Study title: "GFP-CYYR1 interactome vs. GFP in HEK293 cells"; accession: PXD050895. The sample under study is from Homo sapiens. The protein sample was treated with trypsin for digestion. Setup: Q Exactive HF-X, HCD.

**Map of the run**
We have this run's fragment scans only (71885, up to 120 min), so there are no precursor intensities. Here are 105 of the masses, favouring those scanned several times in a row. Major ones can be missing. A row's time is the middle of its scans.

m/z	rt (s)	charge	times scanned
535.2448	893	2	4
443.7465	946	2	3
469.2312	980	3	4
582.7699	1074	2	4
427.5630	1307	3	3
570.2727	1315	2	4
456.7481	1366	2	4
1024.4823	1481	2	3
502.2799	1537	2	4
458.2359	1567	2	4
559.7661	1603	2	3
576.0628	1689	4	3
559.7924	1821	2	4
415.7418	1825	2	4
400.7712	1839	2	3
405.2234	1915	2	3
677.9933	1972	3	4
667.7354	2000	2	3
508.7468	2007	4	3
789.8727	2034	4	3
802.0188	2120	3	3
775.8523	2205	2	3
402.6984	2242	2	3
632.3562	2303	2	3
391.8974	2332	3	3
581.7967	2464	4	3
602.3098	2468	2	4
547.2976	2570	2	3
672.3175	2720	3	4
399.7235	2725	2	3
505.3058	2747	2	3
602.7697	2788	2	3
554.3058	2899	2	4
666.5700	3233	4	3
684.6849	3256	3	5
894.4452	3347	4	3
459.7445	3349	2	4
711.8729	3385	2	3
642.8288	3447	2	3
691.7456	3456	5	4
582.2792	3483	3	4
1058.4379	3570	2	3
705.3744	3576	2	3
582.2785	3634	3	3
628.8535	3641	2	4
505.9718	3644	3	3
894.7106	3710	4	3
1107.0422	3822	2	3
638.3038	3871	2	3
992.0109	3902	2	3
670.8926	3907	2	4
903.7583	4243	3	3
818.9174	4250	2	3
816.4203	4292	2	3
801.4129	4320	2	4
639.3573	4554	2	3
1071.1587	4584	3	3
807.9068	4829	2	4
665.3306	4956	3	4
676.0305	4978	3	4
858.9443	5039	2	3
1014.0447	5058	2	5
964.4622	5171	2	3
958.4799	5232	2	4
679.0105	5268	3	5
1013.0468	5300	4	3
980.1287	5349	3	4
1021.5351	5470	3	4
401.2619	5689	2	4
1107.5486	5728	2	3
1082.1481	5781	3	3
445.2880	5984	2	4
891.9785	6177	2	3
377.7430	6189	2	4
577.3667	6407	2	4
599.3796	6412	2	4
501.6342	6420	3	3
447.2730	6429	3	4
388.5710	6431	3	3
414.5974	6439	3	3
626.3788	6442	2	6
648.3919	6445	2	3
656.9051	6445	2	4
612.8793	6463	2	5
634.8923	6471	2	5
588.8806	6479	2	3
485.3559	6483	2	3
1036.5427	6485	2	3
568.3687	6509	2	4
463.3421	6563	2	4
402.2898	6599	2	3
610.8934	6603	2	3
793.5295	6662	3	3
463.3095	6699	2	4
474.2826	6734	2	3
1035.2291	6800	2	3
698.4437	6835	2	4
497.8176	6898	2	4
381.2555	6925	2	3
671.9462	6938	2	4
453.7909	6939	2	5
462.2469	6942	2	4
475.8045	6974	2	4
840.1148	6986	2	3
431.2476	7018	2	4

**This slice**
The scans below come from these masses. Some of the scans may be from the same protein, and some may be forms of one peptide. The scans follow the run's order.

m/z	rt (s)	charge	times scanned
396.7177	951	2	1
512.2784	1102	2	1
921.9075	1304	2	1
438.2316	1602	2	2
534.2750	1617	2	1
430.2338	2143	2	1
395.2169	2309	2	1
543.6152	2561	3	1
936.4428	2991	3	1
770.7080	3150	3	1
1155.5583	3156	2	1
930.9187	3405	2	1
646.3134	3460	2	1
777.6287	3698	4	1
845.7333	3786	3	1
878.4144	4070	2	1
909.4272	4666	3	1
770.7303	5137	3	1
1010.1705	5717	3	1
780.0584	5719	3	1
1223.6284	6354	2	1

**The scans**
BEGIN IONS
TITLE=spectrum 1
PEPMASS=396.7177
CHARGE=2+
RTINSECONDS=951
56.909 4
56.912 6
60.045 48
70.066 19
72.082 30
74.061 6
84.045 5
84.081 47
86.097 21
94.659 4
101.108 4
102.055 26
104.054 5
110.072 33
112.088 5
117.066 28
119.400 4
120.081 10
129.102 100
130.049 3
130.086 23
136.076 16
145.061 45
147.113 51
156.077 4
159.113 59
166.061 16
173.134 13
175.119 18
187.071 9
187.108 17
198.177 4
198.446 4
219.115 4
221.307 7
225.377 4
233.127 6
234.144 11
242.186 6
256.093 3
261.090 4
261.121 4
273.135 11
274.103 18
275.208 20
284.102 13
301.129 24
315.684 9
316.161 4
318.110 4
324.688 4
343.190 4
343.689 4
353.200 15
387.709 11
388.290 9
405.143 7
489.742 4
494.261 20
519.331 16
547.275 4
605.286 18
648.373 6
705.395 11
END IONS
Assignments:
147.113 → y1 +K
275.208 → y2 +K
388.290 → y3 +I
519.331 → y4 +M
648.373 → y5 +E
324.688 → y5^2
705.395 → y6 +G
353.200 → y6^2
145.061 → b2 +SG
274.103 → b3 +E
405.143 → b4 +M
129.102 → y1-18
130.086 → y1-17
315.684 → y5-18^2
256.093 → b3-18
60.045 → a1
117.066 → a2
387.709 → precursor-18^2
318.110 → internal GEM
84.045 → immonium E-18
84.081 → immonium K-17
86.097 → immonium L/I
101.108 → immonium K
102.055 → immonium E
104.054 → immonium M
Possible sequences:
1. SGEMIKK [99%]
Protein: Far upstream element-binding protein 2 (KHSRP, Q92945)

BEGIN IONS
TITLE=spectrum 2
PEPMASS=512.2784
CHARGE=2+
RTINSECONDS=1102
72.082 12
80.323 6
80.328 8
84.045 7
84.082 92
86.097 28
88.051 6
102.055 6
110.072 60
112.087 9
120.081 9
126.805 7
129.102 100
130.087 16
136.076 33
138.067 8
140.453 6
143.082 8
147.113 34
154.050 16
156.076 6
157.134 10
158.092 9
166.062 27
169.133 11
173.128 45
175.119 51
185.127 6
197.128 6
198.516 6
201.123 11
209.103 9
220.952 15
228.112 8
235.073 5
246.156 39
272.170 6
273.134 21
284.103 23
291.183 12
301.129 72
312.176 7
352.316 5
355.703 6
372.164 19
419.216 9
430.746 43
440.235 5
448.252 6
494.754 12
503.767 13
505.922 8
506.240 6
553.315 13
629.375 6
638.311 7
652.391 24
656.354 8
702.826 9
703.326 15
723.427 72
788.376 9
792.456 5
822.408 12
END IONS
Assignments:
175.119 → y1 +R
312.176 → y2 +H
440.235 → y3 +Q
553.315 → y4 +L
652.391 → y5 +V
723.427 → y6 +A
430.746 → y7^2 +H
301.129 → b2 +YH
372.164 → b3 +A
158.092 → y1-17
273.134 → a2
503.767 → precursor-17^2
209.103 → internal HA
72.082 → immonium V
84.045 → immonium Q-17
86.097 → immonium L/I
110.072 → immonium H
112.087 → immonium R-17
136.076 → immonium Y
Possible sequences:
1. YHAVLQHR [99%]
Protein: Kanadaptin (SLC4A1AP, Q9BWU0)

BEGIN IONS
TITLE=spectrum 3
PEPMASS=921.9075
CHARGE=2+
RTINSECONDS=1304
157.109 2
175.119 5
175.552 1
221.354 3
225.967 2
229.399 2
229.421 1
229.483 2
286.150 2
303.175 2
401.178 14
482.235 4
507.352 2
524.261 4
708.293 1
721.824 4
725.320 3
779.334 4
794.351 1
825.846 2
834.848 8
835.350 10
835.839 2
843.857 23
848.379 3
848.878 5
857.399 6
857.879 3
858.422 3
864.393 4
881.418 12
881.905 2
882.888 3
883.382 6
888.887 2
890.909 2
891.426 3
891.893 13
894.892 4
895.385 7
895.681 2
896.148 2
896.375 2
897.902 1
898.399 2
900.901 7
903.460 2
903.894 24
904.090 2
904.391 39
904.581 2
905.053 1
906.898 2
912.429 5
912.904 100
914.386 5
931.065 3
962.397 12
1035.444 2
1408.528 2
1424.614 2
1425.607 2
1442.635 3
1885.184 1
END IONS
Assignments:
175.119 → y1 +R
482.235 → y4 +YGS
725.320 → y6 +NE
881.418 → y7 +R
1442.635 → y13
721.824 → y13^2
779.334 → y14^2 +D
857.399 → y15^2 +R
286.150 → b2 +ER
401.178 → b3 +D
962.397 → b9
834.848 → b15^2
157.109 → y1-18
708.293 → y6-17
864.393 → y7-17
1035.444 → y9-18
1424.614 → y13-18
1425.607 → y13-17
848.379 → y15-18^2
848.878 → y15-17^2
825.846 → b15-18^2
912.904 → precursor-18^2
835.350 → b15^2 iso1
Possible sequences:
1. ERDQGGFGDRNEYGSR [90%]
Protein: Far upstream element-binding protein 2 (KHSRP, Q92945)

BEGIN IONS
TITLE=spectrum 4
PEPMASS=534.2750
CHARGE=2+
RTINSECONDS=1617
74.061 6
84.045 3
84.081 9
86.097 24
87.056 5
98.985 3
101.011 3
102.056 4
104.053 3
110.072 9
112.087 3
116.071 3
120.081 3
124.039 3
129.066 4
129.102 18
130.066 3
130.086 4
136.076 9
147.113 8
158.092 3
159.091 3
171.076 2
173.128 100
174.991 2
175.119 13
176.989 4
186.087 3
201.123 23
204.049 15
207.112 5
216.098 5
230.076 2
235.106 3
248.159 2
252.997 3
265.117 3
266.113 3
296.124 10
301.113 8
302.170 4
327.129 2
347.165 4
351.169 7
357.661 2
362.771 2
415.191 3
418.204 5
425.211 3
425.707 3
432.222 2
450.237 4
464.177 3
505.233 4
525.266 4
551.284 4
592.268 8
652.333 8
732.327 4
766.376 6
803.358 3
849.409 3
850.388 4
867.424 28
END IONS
Assignments:
147.113 → y1 +K
248.159 → y2 +T
351.169 → y3 +C
450.237 → y4 +V
551.284 → y5 +T
652.333 → y6 +T
766.376 → y7 +N
867.424 → y8 +T
201.123 → b2 +SI
302.170 → b3 +T
129.102 → y1-18
130.086 → y1-17
432.222 → y4-18
849.409 → y8-18
850.388 → y8-17
425.211 → y8-18^2
803.358 → b8-17
173.128 → a2
525.266 → precursor-18^2
216.098 → internal TN
74.061 → immonium T
84.081 → immonium K-17
86.097 → immonium L/I
87.056 → immonium N
Possible sequences:
1. SITNTTVCTK [99%]
Protein: Splicing factor 1 (SF1, Q15637)

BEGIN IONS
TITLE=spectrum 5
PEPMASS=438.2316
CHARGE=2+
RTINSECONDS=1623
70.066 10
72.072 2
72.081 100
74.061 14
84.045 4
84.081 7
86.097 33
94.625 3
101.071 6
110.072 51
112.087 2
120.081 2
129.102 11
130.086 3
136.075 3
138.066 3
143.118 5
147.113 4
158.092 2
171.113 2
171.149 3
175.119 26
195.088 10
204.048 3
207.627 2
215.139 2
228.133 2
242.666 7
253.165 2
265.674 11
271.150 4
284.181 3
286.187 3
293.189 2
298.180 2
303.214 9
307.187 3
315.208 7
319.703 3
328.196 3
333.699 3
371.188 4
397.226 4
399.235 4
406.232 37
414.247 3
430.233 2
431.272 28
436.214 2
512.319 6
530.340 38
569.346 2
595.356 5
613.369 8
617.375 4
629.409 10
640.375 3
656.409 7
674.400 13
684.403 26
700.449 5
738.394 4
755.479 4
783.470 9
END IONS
Assignments:
175.119 → y1 +R
738.394 → y6
195.088 → b2 +HG
158.092 → y1-17
617.375 → y5-64
674.400 → y6-64
406.232 → precursor-64^2
72.081 → immonium V
86.097 → immonium L/I
110.072 → immonium H
112.087 → immonium R-17
120.081 → immonium F
Possible sequences:
1. HGM(+15.99)FLVR [95%]
Protein: Crk-like protein (CRKL, P46109)
Probable co-eluting peptide: IRELTAVVQKR (3+), giving y2 303.214, b3 399.235, y3 431.272, b4 512.319, y4 530.340, b5 613.369, y5 629.409, b6 684.403, y6 700.449, b7 783.470

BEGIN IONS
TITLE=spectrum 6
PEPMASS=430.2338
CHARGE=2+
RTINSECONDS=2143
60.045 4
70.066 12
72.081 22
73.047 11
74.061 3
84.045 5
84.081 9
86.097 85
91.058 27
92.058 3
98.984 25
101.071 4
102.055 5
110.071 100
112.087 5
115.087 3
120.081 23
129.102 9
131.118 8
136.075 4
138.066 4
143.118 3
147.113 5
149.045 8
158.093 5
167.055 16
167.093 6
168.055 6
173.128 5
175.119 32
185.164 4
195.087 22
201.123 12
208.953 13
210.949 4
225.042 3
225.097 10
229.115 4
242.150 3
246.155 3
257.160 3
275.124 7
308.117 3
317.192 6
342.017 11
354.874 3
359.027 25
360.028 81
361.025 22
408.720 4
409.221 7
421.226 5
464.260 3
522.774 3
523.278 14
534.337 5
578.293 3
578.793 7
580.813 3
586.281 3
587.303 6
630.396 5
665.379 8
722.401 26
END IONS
Relative to scan 5, the neutral mass is about 16.00 Da lighter. Shared peaks include scan 5's b2 and y1. Moved by the same mass: that scan's y6 to 722.401.
Assignments:
175.119 → y1 +R
534.337 → y4 +FLV
665.379 → y5 +M
722.401 → y6 +G
195.087 → b2 +HG
586.281 → b5 +MFL
158.093 → y1-17
257.160 → y2-17
308.117 → b3-18
167.093 → a2
421.226 → precursor-18^2
72.081 → immonium V
86.097 → immonium L/I
110.071 → immonium H
112.087 → immonium R-17
120.081 → immonium F
Possible sequences:
1. HGMFLVR [99%]
Protein: Crk-like protein (CRKL, P46109)

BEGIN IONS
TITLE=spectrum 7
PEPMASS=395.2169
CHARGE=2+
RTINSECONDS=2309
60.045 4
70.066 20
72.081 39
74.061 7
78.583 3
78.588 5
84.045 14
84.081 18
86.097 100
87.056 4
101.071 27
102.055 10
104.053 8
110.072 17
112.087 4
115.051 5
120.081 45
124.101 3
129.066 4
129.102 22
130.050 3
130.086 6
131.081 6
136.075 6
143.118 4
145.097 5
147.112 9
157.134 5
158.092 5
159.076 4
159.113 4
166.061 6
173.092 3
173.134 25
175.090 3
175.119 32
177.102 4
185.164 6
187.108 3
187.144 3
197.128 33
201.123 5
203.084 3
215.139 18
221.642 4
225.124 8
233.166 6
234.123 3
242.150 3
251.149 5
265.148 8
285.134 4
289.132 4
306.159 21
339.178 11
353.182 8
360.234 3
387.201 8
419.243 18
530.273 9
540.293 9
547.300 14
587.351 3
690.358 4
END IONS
Assignments: none
Possible sequences: no peptide assigned

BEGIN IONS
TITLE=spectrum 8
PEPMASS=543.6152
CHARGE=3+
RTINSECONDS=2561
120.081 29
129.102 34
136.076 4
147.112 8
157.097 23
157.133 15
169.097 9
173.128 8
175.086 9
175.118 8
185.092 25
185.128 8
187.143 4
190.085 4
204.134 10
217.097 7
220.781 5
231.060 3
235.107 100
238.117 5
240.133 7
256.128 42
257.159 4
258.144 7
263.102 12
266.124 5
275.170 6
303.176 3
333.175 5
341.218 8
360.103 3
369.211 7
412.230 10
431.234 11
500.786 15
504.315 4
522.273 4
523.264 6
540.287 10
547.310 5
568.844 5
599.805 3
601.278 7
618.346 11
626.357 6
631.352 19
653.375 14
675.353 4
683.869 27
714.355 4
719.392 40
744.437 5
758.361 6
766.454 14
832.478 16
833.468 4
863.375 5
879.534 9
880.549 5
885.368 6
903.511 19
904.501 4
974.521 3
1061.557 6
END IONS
Assignments:
147.112 → y1 +K
275.170 → y2 +Q
412.230 → y3 +H
540.287 → y4 +Q
653.375 → y5 +I
766.454 → y6 +L
879.534 → y7 +I
504.315 → y8^2 +K
568.844 → y9^2 +E
626.357 → y10^2 +D
683.869 → y11^2 +D
263.102 → b2 +DF
863.375 → b7
129.102 → y1-18
257.159 → y2-18
258.144 → y2-17
522.273 → y4-18
523.264 → y4-17
675.353 → y11-17^2
235.107 → a2
360.103 → internal DDE
120.081 → immonium F
Possible sequences:
1. DFDDEKILIQHQK [99%]
Protein: BUB3-interacting and GLEBS motif-containing protein ZNF207 (ZNF207, O43670)

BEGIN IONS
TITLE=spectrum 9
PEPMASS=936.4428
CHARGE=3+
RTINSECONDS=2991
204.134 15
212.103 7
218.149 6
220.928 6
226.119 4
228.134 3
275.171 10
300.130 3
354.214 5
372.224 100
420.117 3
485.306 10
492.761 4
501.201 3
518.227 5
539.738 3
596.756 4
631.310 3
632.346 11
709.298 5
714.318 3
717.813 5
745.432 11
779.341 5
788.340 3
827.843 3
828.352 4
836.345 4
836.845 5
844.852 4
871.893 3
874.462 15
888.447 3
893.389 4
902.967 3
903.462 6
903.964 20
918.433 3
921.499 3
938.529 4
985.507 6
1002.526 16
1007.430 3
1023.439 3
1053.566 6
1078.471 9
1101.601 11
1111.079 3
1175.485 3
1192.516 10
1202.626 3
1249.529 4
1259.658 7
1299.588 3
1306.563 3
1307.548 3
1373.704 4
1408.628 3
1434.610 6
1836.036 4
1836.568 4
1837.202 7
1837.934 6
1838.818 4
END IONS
Assignments:
204.134 → y2 +GK
275.171 → y3 +A
372.224 → y4 +P
485.306 → y5 +I
632.346 → y6 +M(+15.99)
745.432 → y7 +I
874.462 → y8 +E
1002.526 → y9 +Q
1101.601 → y10 +V
1202.626 → y11 +T
1259.658 → y12 +G
1373.704 → y13 +N
212.103 → b3 +GGP
893.389 → b9
1007.430 → b10 +N
1078.471 → b11 +A
539.738 → b11^2
1192.516 → b12 +N
596.756 → b12^2
1249.529 → b13 +G
1306.563 → b14 +G
1434.610 → b15 +Q
717.813 → b15^2
354.214 → y4-18
938.529 → y9-64
985.507 → y9-17
492.761 → y9-18^2
1175.485 → b12-17
709.298 → b15-17^2
844.852 → b18-18^2
1023.439 → b21-17^2
226.119 → internal PAG
228.134 → internal VQ
300.130 → internal NAN
518.227 → internal QEIM(+15.99)
Possible sequences:
1. GGPPGQFHDNANGGQNGTVQEIM(+15.99)IPAGK [99%]
Protein: Far upstream element-binding protein 2 (KHSRP, Q92945)

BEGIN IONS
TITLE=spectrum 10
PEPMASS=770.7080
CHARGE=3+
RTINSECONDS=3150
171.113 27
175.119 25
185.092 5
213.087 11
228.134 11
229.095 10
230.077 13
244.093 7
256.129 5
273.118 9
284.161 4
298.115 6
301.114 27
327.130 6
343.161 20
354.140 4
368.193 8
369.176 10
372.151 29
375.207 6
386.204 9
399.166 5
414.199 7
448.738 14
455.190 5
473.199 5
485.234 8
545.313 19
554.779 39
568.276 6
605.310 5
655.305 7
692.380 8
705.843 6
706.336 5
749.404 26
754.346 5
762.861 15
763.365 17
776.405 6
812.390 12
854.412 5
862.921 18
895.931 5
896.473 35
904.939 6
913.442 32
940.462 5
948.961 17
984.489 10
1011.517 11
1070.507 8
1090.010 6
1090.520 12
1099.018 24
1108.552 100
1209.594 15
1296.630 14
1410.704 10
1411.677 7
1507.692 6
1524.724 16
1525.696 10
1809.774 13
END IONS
Assignments:
175.119 → y1 +R
545.313 → y5
692.380 → y6 +F
749.404 → y7 +G
375.207 → y7^2
896.473 → y8 +F
448.738 → y8^2
1108.552 → y10 +PD
554.779 → y10^2
1209.594 → y11 +T
605.310 → y11^2
1296.630 → y12 +S
705.843 → y13^2 +N
1524.724 → y14 +N
762.861 → y14^2
812.390 → y15^2 +V
862.921 → y16^2 +T
913.442 → y17^2 +T
948.961 → y18^2 +A
984.489 → y19^2 +A
1070.507 → y21^2 +GD
1099.018 → y22^2 +G
171.113 → b2 +IG
228.134 → b3 +G
343.161 → b4 +D
414.199 → b5 +A
485.234 → b6 +A
1507.692 → y14-17
754.346 → y14-17^2
854.412 → y16-17^2
904.939 → y17-17^2
940.462 → y18-17^2
1090.010 → y22-18^2
568.276 → b7-18
386.204 → a5
185.092 → internal PD-28
213.087 → internal PD
229.095 → internal NN
230.077 → internal GGD
244.093 → internal GDA
301.114 → internal GGDA
763.365 → y14^2 iso1
1090.520 → y22-18^2 iso1
Possible sequences:
1. IGGDAATTVNNSTPDFGFGGQKR [99%]
Protein: Far upstream element-binding protein 2 (KHSRP, Q92945)

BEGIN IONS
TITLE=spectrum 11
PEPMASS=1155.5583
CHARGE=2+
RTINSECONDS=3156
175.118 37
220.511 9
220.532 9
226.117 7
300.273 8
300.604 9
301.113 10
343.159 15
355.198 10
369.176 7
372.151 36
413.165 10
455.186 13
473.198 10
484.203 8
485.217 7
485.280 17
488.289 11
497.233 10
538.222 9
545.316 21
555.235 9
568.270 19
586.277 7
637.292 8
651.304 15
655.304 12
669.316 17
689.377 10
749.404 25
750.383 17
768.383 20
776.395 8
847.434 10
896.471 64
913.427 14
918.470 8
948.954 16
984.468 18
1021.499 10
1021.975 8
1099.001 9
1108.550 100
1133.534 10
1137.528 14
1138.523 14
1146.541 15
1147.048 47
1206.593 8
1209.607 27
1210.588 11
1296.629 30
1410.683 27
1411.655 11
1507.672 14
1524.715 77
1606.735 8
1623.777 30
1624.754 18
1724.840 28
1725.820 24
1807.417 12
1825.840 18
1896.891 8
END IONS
The same neutral mass as scan 10, in a different charge state and at about the same time. Recurring here: that scan's y10, y11, y12, y14, y17^2, y18^2, y19^2 and y22^2.
Assignments:
175.118 → y1 +R
488.289 → y4 +GQK
545.316 → y5 +G
749.404 → y7 +GF
896.471 → y8 +F
1108.550 → y10 +PD
1209.607 → y11 +T
1296.629 → y12 +S
1410.683 → y13 +N
1524.715 → y14 +N
1623.777 → y15 +V
1724.840 → y16 +T
913.427 → y17^2 +T
1896.891 → y18 +A
948.954 → y18^2
984.468 → y19^2 +A
1099.001 → y22^2 +GGD
343.159 → b4
586.277 → b7 +AAT
1507.672 → y14-17
1606.735 → y15-17
568.270 → b7-18
669.316 → b8-18
768.383 → b9-18
1146.541 → precursor-18^2
1147.048 → precursor-17^2
301.113 → internal GGDA
Possible sequences:
1. IGGDAATTVNNSTPDFGFGGQKR [99%]
Protein: Far upstream element-binding protein 2 (KHSRP, Q92945)

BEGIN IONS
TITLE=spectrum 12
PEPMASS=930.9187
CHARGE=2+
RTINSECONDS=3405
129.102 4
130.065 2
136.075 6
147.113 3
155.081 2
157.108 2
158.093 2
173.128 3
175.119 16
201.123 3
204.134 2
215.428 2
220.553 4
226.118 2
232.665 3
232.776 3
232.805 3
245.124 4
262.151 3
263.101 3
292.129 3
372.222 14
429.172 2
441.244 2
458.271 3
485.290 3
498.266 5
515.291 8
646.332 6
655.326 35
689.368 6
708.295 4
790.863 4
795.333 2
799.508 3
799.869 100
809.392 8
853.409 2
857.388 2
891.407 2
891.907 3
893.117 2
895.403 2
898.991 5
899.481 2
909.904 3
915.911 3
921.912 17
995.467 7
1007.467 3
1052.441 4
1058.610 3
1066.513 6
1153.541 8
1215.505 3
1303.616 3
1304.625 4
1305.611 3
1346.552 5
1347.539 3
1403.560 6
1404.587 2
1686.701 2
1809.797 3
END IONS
Assignments:
175.119 → y1 +R
262.151 → y2 +S
458.271 → y4 +PV
515.291 → y5 +G
646.332 → y6 +M
809.392 → y7 +Y
995.467 → y8 +W
1066.513 → y9 +A
1153.541 → y10 +S
655.326 → y11^2 +R
799.869 → y14^2 +SSD
857.388 → y15^2 +D
263.101 → b2 +FD
708.295 → b6
795.333 → b7 +S
1052.441 → b9 +AW
1215.505 → b10 +Y
1346.552 → b11 +M
1403.560 → b12 +G
1686.701 → b15 +PVS
157.108 → y1-18
158.093 → y1-17
245.124 → y2-17
441.244 → y4-17
498.266 → y5-17
790.863 → y14-18^2
921.912 → precursor-18^2
155.081 → internal GP
136.075 → immonium Y
Possible sequences:
1. FDSSDRSAWYMGPVSR [99%]
Protein: Crk-like protein (CRKL, P46109)

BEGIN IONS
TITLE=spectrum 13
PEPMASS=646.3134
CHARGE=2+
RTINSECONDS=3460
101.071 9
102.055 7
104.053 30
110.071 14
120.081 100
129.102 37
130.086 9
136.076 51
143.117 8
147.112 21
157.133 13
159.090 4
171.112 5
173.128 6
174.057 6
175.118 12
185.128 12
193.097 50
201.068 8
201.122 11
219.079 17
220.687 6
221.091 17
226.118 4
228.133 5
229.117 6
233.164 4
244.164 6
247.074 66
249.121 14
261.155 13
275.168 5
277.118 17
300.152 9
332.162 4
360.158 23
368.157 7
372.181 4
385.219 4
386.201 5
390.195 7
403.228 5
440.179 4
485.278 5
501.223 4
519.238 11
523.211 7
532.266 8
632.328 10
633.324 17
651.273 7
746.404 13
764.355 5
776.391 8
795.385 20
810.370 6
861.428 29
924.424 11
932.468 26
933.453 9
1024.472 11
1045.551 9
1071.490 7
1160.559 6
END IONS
Assignments:
147.112 → y1 +K
275.168 → y2 +Q
403.228 → y3 +Q
532.266 → y4 +E
633.324 → y5 +T
746.404 → y6 +L
861.428 → y7 +D
932.468 → y8 +A
1045.551 → y9 +L
247.074 → b2 +MD
360.158 → b3 +L
129.102 → y1-18
130.086 → y1-17
385.219 → y3-18
386.201 → y3-17
219.079 → a2
332.162 → a3
300.152 → internal DLA
101.071 → immonium Q
102.055 → immonium E
104.053 → immonium M
Possible sequences:
1. MDLADLTEQQK [99%]
Protein: Mitochondrial ribosome-associated GTPase 1 (MTG1, Q9BT17)
Probable co-eluting peptide: YYRPTEVDFLQGDCTK (3+), giving y6 651.273, y7 764.355, b6 810.370, b8 1024.472

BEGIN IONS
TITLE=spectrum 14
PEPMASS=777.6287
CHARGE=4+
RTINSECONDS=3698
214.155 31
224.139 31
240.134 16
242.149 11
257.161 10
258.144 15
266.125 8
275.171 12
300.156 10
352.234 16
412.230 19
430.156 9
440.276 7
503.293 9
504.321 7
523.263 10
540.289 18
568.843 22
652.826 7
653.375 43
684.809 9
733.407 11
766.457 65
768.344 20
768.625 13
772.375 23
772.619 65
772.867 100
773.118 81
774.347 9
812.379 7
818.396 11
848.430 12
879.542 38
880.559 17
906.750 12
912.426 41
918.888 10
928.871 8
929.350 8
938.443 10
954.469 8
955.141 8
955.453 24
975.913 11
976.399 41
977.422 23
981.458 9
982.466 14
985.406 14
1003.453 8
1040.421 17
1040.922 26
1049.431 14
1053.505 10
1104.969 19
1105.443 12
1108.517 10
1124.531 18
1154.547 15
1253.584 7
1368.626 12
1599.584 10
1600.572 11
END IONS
Assignments:
275.171 → y2 +QK
412.230 → y3 +H
540.289 → y4 +Q
766.457 → y6 +LI
879.542 → y7 +I
440.276 → y7^2
504.321 → y8^2 +K
568.843 → y9^2 +E
242.149 → b2 +QL
653.375 → b5 +KPW
257.161 → y2-18
258.144 → y2-17
523.263 → y4-17
224.139 → b2-18
352.234 → b3-18
214.155 → a2
773.118 → precursor-17^4
266.125 → internal QH
Possible sequences:
1. QLKPWCWYCNRDFDDEKILIQHQK picked at isotope +1 [60%]
2. QLKPWCWYCN(+0.98)RDFDDEKILIQHQK [25%]
Protein: BUB3-interacting and GLEBS motif-containing protein ZNF207 (ZNF207, O43670)

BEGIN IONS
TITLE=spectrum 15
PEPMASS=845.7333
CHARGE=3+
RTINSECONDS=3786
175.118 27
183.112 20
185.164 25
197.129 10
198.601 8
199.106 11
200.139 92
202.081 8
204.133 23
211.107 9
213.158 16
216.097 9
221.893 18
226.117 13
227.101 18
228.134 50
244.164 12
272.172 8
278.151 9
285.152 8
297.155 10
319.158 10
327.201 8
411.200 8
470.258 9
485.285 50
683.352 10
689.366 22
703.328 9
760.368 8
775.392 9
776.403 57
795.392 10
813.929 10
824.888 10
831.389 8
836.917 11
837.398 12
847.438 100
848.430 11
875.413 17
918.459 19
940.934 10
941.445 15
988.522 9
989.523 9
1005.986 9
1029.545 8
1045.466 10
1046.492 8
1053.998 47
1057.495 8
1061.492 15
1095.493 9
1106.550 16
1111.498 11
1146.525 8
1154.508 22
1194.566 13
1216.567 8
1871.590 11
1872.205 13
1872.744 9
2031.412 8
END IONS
Assignments:
175.118 → y1 +R
683.352 → y5
1061.492 → y8 +NYT
824.888 → y14^2
875.413 → y15^2 +T
940.934 → y16^2 +M
1053.998 → y18^2 +PE
1154.508 → y20^2 +SN
228.134 → b2 +NL
1045.466 → y18-17^2
211.107 → b2-17
297.155 → b3-18
411.200 → b4-18
200.139 → a2
Possible sequences:
1. NLSNPEMTSGSDKINYTYMLTR [90%]
Protein: NF-kappa-B-repressing factor (NKRF, O15226)

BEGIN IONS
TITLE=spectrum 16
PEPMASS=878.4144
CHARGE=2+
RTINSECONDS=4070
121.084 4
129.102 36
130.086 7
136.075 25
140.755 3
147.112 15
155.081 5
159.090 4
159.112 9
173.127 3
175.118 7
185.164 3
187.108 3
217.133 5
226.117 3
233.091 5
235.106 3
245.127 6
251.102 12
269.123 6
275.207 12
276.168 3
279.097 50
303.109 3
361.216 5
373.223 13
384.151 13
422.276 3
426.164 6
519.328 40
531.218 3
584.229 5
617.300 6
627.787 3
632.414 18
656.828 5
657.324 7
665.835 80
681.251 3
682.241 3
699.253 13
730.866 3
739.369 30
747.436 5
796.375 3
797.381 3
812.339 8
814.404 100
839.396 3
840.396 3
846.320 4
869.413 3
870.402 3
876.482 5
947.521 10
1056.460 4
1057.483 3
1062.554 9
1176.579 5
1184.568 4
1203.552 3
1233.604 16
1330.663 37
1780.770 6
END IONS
Assignments:
147.112 → y1 +K
275.207 → y2 +K
422.276 → y3 +F
519.328 → y4 +P
632.414 → y5 +L
747.436 → y6 +D
876.482 → y7 +E
947.521 → y8 +A
1062.554 → y9 +D
1176.579 → y10 +N
1233.604 → y11 +G
617.300 → y11^2
1330.663 → y12 +P
665.835 → y12^2
739.369 → y13^2 +F
279.097 → b2 +YD
426.164 → b3 +F
129.102 → y1-18
130.086 → y1-17
656.828 → y12-18^2
657.324 → y12-17^2
251.102 → a2
869.413 → precursor-18^2
155.081 → internal PG
217.133 → internal FP-28
245.127 → internal FP
269.123 → internal PGN
276.168 → internal FK
373.223 → internal PFK
384.151 → internal PGND
584.229 → internal PGNDAE
136.075 → immonium Y
Possible sequences:
1. YDFPGNDAEDLPFKK [99%]
Protein: Crk-like protein (CRKL, P46109)

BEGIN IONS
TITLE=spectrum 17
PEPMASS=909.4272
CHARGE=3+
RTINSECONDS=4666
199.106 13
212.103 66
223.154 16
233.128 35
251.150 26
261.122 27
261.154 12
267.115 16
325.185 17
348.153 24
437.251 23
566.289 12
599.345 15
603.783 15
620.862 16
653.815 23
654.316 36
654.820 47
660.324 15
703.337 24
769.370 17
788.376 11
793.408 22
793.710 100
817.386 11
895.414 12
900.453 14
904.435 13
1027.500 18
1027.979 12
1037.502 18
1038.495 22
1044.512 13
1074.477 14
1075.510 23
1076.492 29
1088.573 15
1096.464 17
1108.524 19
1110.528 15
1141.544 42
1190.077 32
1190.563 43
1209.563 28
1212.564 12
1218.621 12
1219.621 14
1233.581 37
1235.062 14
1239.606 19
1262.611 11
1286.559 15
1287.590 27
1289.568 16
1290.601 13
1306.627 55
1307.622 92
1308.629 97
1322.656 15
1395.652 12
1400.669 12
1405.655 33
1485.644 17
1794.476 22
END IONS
Assignments: none
Possible sequences: no reliable match

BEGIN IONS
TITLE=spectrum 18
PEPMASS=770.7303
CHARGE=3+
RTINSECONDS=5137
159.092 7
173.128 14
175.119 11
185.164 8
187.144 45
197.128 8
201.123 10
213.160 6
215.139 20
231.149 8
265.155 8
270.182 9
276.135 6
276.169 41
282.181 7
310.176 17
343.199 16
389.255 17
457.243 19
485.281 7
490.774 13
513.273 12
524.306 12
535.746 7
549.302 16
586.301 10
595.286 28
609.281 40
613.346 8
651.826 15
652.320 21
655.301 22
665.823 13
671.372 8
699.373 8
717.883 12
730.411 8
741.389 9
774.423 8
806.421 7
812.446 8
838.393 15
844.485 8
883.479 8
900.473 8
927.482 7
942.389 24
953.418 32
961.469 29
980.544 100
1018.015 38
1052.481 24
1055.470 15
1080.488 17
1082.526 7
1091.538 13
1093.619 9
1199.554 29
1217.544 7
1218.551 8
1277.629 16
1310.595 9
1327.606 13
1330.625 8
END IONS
Assignments:
310.176 → y2 +YK
457.243 → y3 +F
699.373 → y5 +LE
812.446 → y6 +L
883.479 → y7 +A
980.544 → y8 +P
490.774 → y8^2
1093.619 → y9 +L
961.469 → y16^2
1018.015 → y17^2 +I
276.169 → b2 +FK
389.255 → b3 +I
1080.488 → b9
1217.544 → b10 +H
609.281 → b10^2
1330.625 → b11 +L
665.823 → b11^2
806.421 → b14^2 +PAL
927.482 → b16^2 +LE
1082.526 → b18^2 +FY
1199.554 → b10-18
282.181 → internal LPA
524.306 → internal PALLE
671.372 → internal PALLEF
1218.551 → b10 iso1
Possible sequences:
1. FKIGDQEFDHLPALLEFYK [99%]
Protein: Crk-like protein (CRKL, P46109)
Probable co-eluting peptide: TIQFVDWCPTGFK (2+), giving b2 215.139, b3 343.199, y5 549.302, y7 838.393, y8 953.418, y9 1052.481, y11 1327.606

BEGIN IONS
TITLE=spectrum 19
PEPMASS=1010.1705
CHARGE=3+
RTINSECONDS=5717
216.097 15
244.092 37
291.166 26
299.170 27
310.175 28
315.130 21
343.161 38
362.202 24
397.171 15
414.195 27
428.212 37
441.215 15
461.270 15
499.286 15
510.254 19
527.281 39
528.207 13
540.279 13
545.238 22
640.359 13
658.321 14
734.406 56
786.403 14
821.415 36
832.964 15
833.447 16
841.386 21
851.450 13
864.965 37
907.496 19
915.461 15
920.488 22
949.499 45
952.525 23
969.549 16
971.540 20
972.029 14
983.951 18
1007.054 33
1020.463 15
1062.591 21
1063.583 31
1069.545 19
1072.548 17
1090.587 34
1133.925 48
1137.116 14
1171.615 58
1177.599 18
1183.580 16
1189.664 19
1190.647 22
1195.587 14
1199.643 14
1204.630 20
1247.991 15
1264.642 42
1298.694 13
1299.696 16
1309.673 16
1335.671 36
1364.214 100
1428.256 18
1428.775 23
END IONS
Assignments:
310.175 → y2 +YK
734.406 → y6
949.499 → y8 +SQ
1062.591 → y9 +L
1177.599 → y10 +D
1264.642 → y11 +S
1335.671 → y12 +A
1020.463 → b10
983.951 → b19^2
Possible sequences:
1. TPDGQGLSTYKELCSLASDLSQPDLVYK [90%]
Protein: Proteasome adapter and scaffold protein ECM29 (ECPAS, Q5VYK3)

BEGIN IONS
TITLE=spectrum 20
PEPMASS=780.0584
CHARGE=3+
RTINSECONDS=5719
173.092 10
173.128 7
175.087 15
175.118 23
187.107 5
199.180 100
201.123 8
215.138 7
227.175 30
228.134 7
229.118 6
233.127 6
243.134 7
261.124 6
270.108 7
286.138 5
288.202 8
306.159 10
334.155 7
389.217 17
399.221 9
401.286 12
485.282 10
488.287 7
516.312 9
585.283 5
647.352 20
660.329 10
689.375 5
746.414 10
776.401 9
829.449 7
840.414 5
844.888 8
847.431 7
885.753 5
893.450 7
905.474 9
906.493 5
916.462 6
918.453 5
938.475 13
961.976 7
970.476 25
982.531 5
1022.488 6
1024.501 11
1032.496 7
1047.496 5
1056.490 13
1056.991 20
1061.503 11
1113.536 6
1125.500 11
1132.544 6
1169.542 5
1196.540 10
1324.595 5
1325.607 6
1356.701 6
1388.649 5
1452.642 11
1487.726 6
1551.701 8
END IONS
Assignments:
175.118 → y1 +R
288.202 → y2 +L
401.286 → y3 +I
516.312 → y4 +D
647.352 → y5 +M
746.414 → y6 +V
893.450 → y7 +M(+15.99)
1022.488 → y8 +E
1125.500 → y9 +C
1196.540 → y10 +A
1324.595 → y11 +Q
1452.642 → y12 +Q
1551.701 → y13 +V
840.414 → y14^2 +K
970.476 → y16^2 +PY
1056.490 → y18^2 +GD
227.175 → b2 +II
399.221 → b4 +GD
829.449 → y7-64
1061.503 → y9-64
1132.544 → y10-64
1388.649 → y12-64
1487.726 → y13-64
938.475 → y16-64^2
1024.501 → y18-64^2
1047.496 → y18-18^2
199.180 → a2
201.123 → internal DI-28
228.134 → internal VQ
229.118 → internal DI
233.127 → internal PY-28
261.124 → internal PY
270.108 → internal GDP
286.138 → internal IGD
389.217 → internal PYK
488.287 → internal PYKV
1056.991 → y18^2 iso1
1325.607 → y11 iso1
Possible sequences:
1. IIGDPYKVQQACEM(+15.99)VMDILR [99%]
Protein: Far upstream element-binding protein 2 (KHSRP, Q92945)

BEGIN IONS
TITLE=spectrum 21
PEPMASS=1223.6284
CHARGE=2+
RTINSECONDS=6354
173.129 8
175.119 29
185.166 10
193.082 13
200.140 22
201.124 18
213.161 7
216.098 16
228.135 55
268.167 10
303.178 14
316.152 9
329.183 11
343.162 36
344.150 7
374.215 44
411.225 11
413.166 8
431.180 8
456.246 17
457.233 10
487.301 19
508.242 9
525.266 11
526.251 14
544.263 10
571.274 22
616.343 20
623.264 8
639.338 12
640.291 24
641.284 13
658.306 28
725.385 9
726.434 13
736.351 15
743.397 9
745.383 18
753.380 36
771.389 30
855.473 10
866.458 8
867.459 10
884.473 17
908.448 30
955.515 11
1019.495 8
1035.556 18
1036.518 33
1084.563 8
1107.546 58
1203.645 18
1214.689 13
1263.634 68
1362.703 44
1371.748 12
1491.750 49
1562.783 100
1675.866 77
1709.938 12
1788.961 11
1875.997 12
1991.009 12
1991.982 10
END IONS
Assignments:
175.119 → y1 +R
303.178 → y2 +Q
374.215 → y3 +A
487.301 → y4 +I
616.343 → y5 +E
745.383 → y6 +E
908.448 → y7 +Y
1036.518 → y8 +Q
1107.546 → y9 +A
1263.634 → y10 +R
1362.703 → y11 +V
1491.750 → y12 +E
1562.783 → y13 +A
1675.866 → y14 +I
1788.961 → y15 +I
1875.997 → y16 +S
1991.009 → y17 +D
228.135 → b2 +NL
343.162 → b3 +D
456.246 → b4 +L
571.274 → b5 +D
658.306 → b6 +S
771.389 → b7 +I
884.473 → b8 +I
955.515 → b9 +A
1084.563 → b10 +E
640.291 → b6-18
641.284 → b6-17
753.380 → b7-18
866.458 → b8-18
200.140 → a2
743.397 → a7
173.129 → internal SI-28
201.124 → internal SI
316.152 → internal LDS
431.180 → internal DLDS
457.233 → internal LDLD
Possible sequences:
1. NLDLDSIIAEVRAQYEEIAQR [99%]
Protein: Keratin, type II cytoskeletal 4 (KRT4, P19013) (or a close relative), a common contaminant

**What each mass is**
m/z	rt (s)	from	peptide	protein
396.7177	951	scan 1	SGEMIKK	KHSRP
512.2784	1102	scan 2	YHAVLQHR	SLC4A1AP
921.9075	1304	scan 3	ERDQGGFGDRNEYGSR	KHSRP
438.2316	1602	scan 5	HGM(+15.99)FLVR	CRKL
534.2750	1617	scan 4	SITNTTVCTK	SF1
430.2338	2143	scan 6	HGMFLVR	CRKL
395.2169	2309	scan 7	unknown	-
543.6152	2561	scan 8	DFDDEKILIQHQK	ZNF207
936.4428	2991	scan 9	GGPPGQFHDNANGGQNGTVQEIM(+15.99)IPAGK	KHSRP
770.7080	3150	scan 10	IGGDAATTVNNSTPDFGFGGQKR	KHSRP
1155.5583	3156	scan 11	IGGDAATTVNNSTPDFGFGGQKR	KHSRP
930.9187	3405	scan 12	FDSSDRSAWYMGPVSR	CRKL
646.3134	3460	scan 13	MDLADLTEQQK	MTG1
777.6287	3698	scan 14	QLKPWCWYCNRDFDDEKILIQHQK picked at isotope +1 (uncertain)	ZNF207
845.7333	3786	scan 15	NLSNPEMTSGSDKINYTYMLTR	NKRF
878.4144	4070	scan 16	YDFPGNDAEDLPFKK	CRKL
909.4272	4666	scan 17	unknown	-
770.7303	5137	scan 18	FKIGDQEFDHLPALLEFYK	CRKL
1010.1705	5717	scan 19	TPDGQGLSTYKELCSLASDLSQPDLVYK	ECPAS
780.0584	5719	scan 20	IIGDPYKVQQACEM(+15.99)VMDILR	KHSRP
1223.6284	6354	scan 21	NLDLDSIIAEVRAQYEEIAQR	KRT4 (or a close relative), a contaminant

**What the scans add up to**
- Scans 1, 3, 9, 10, 11 and 20: 5 peptides of Far upstream element-binding protein 2 (KHSRP, Q92945). These scans cover residues 88-110, 217-244, 285-320 and 341-347 of its 711 residues.
- Scans 5, 6, 12, 16 and 18: 4 peptides of Crk-like protein (CRKL, P46109). These scans cover residues 6-21, 33-39, 71-89 and 132-146 of its 303 residues.
- Scans 8 and 14: 2 peptides of BUB3-interacting and GLEBS motif-containing protein ZNF207 (ZNF207, O43670). These scans cover residues 8-31 of its 478 residues.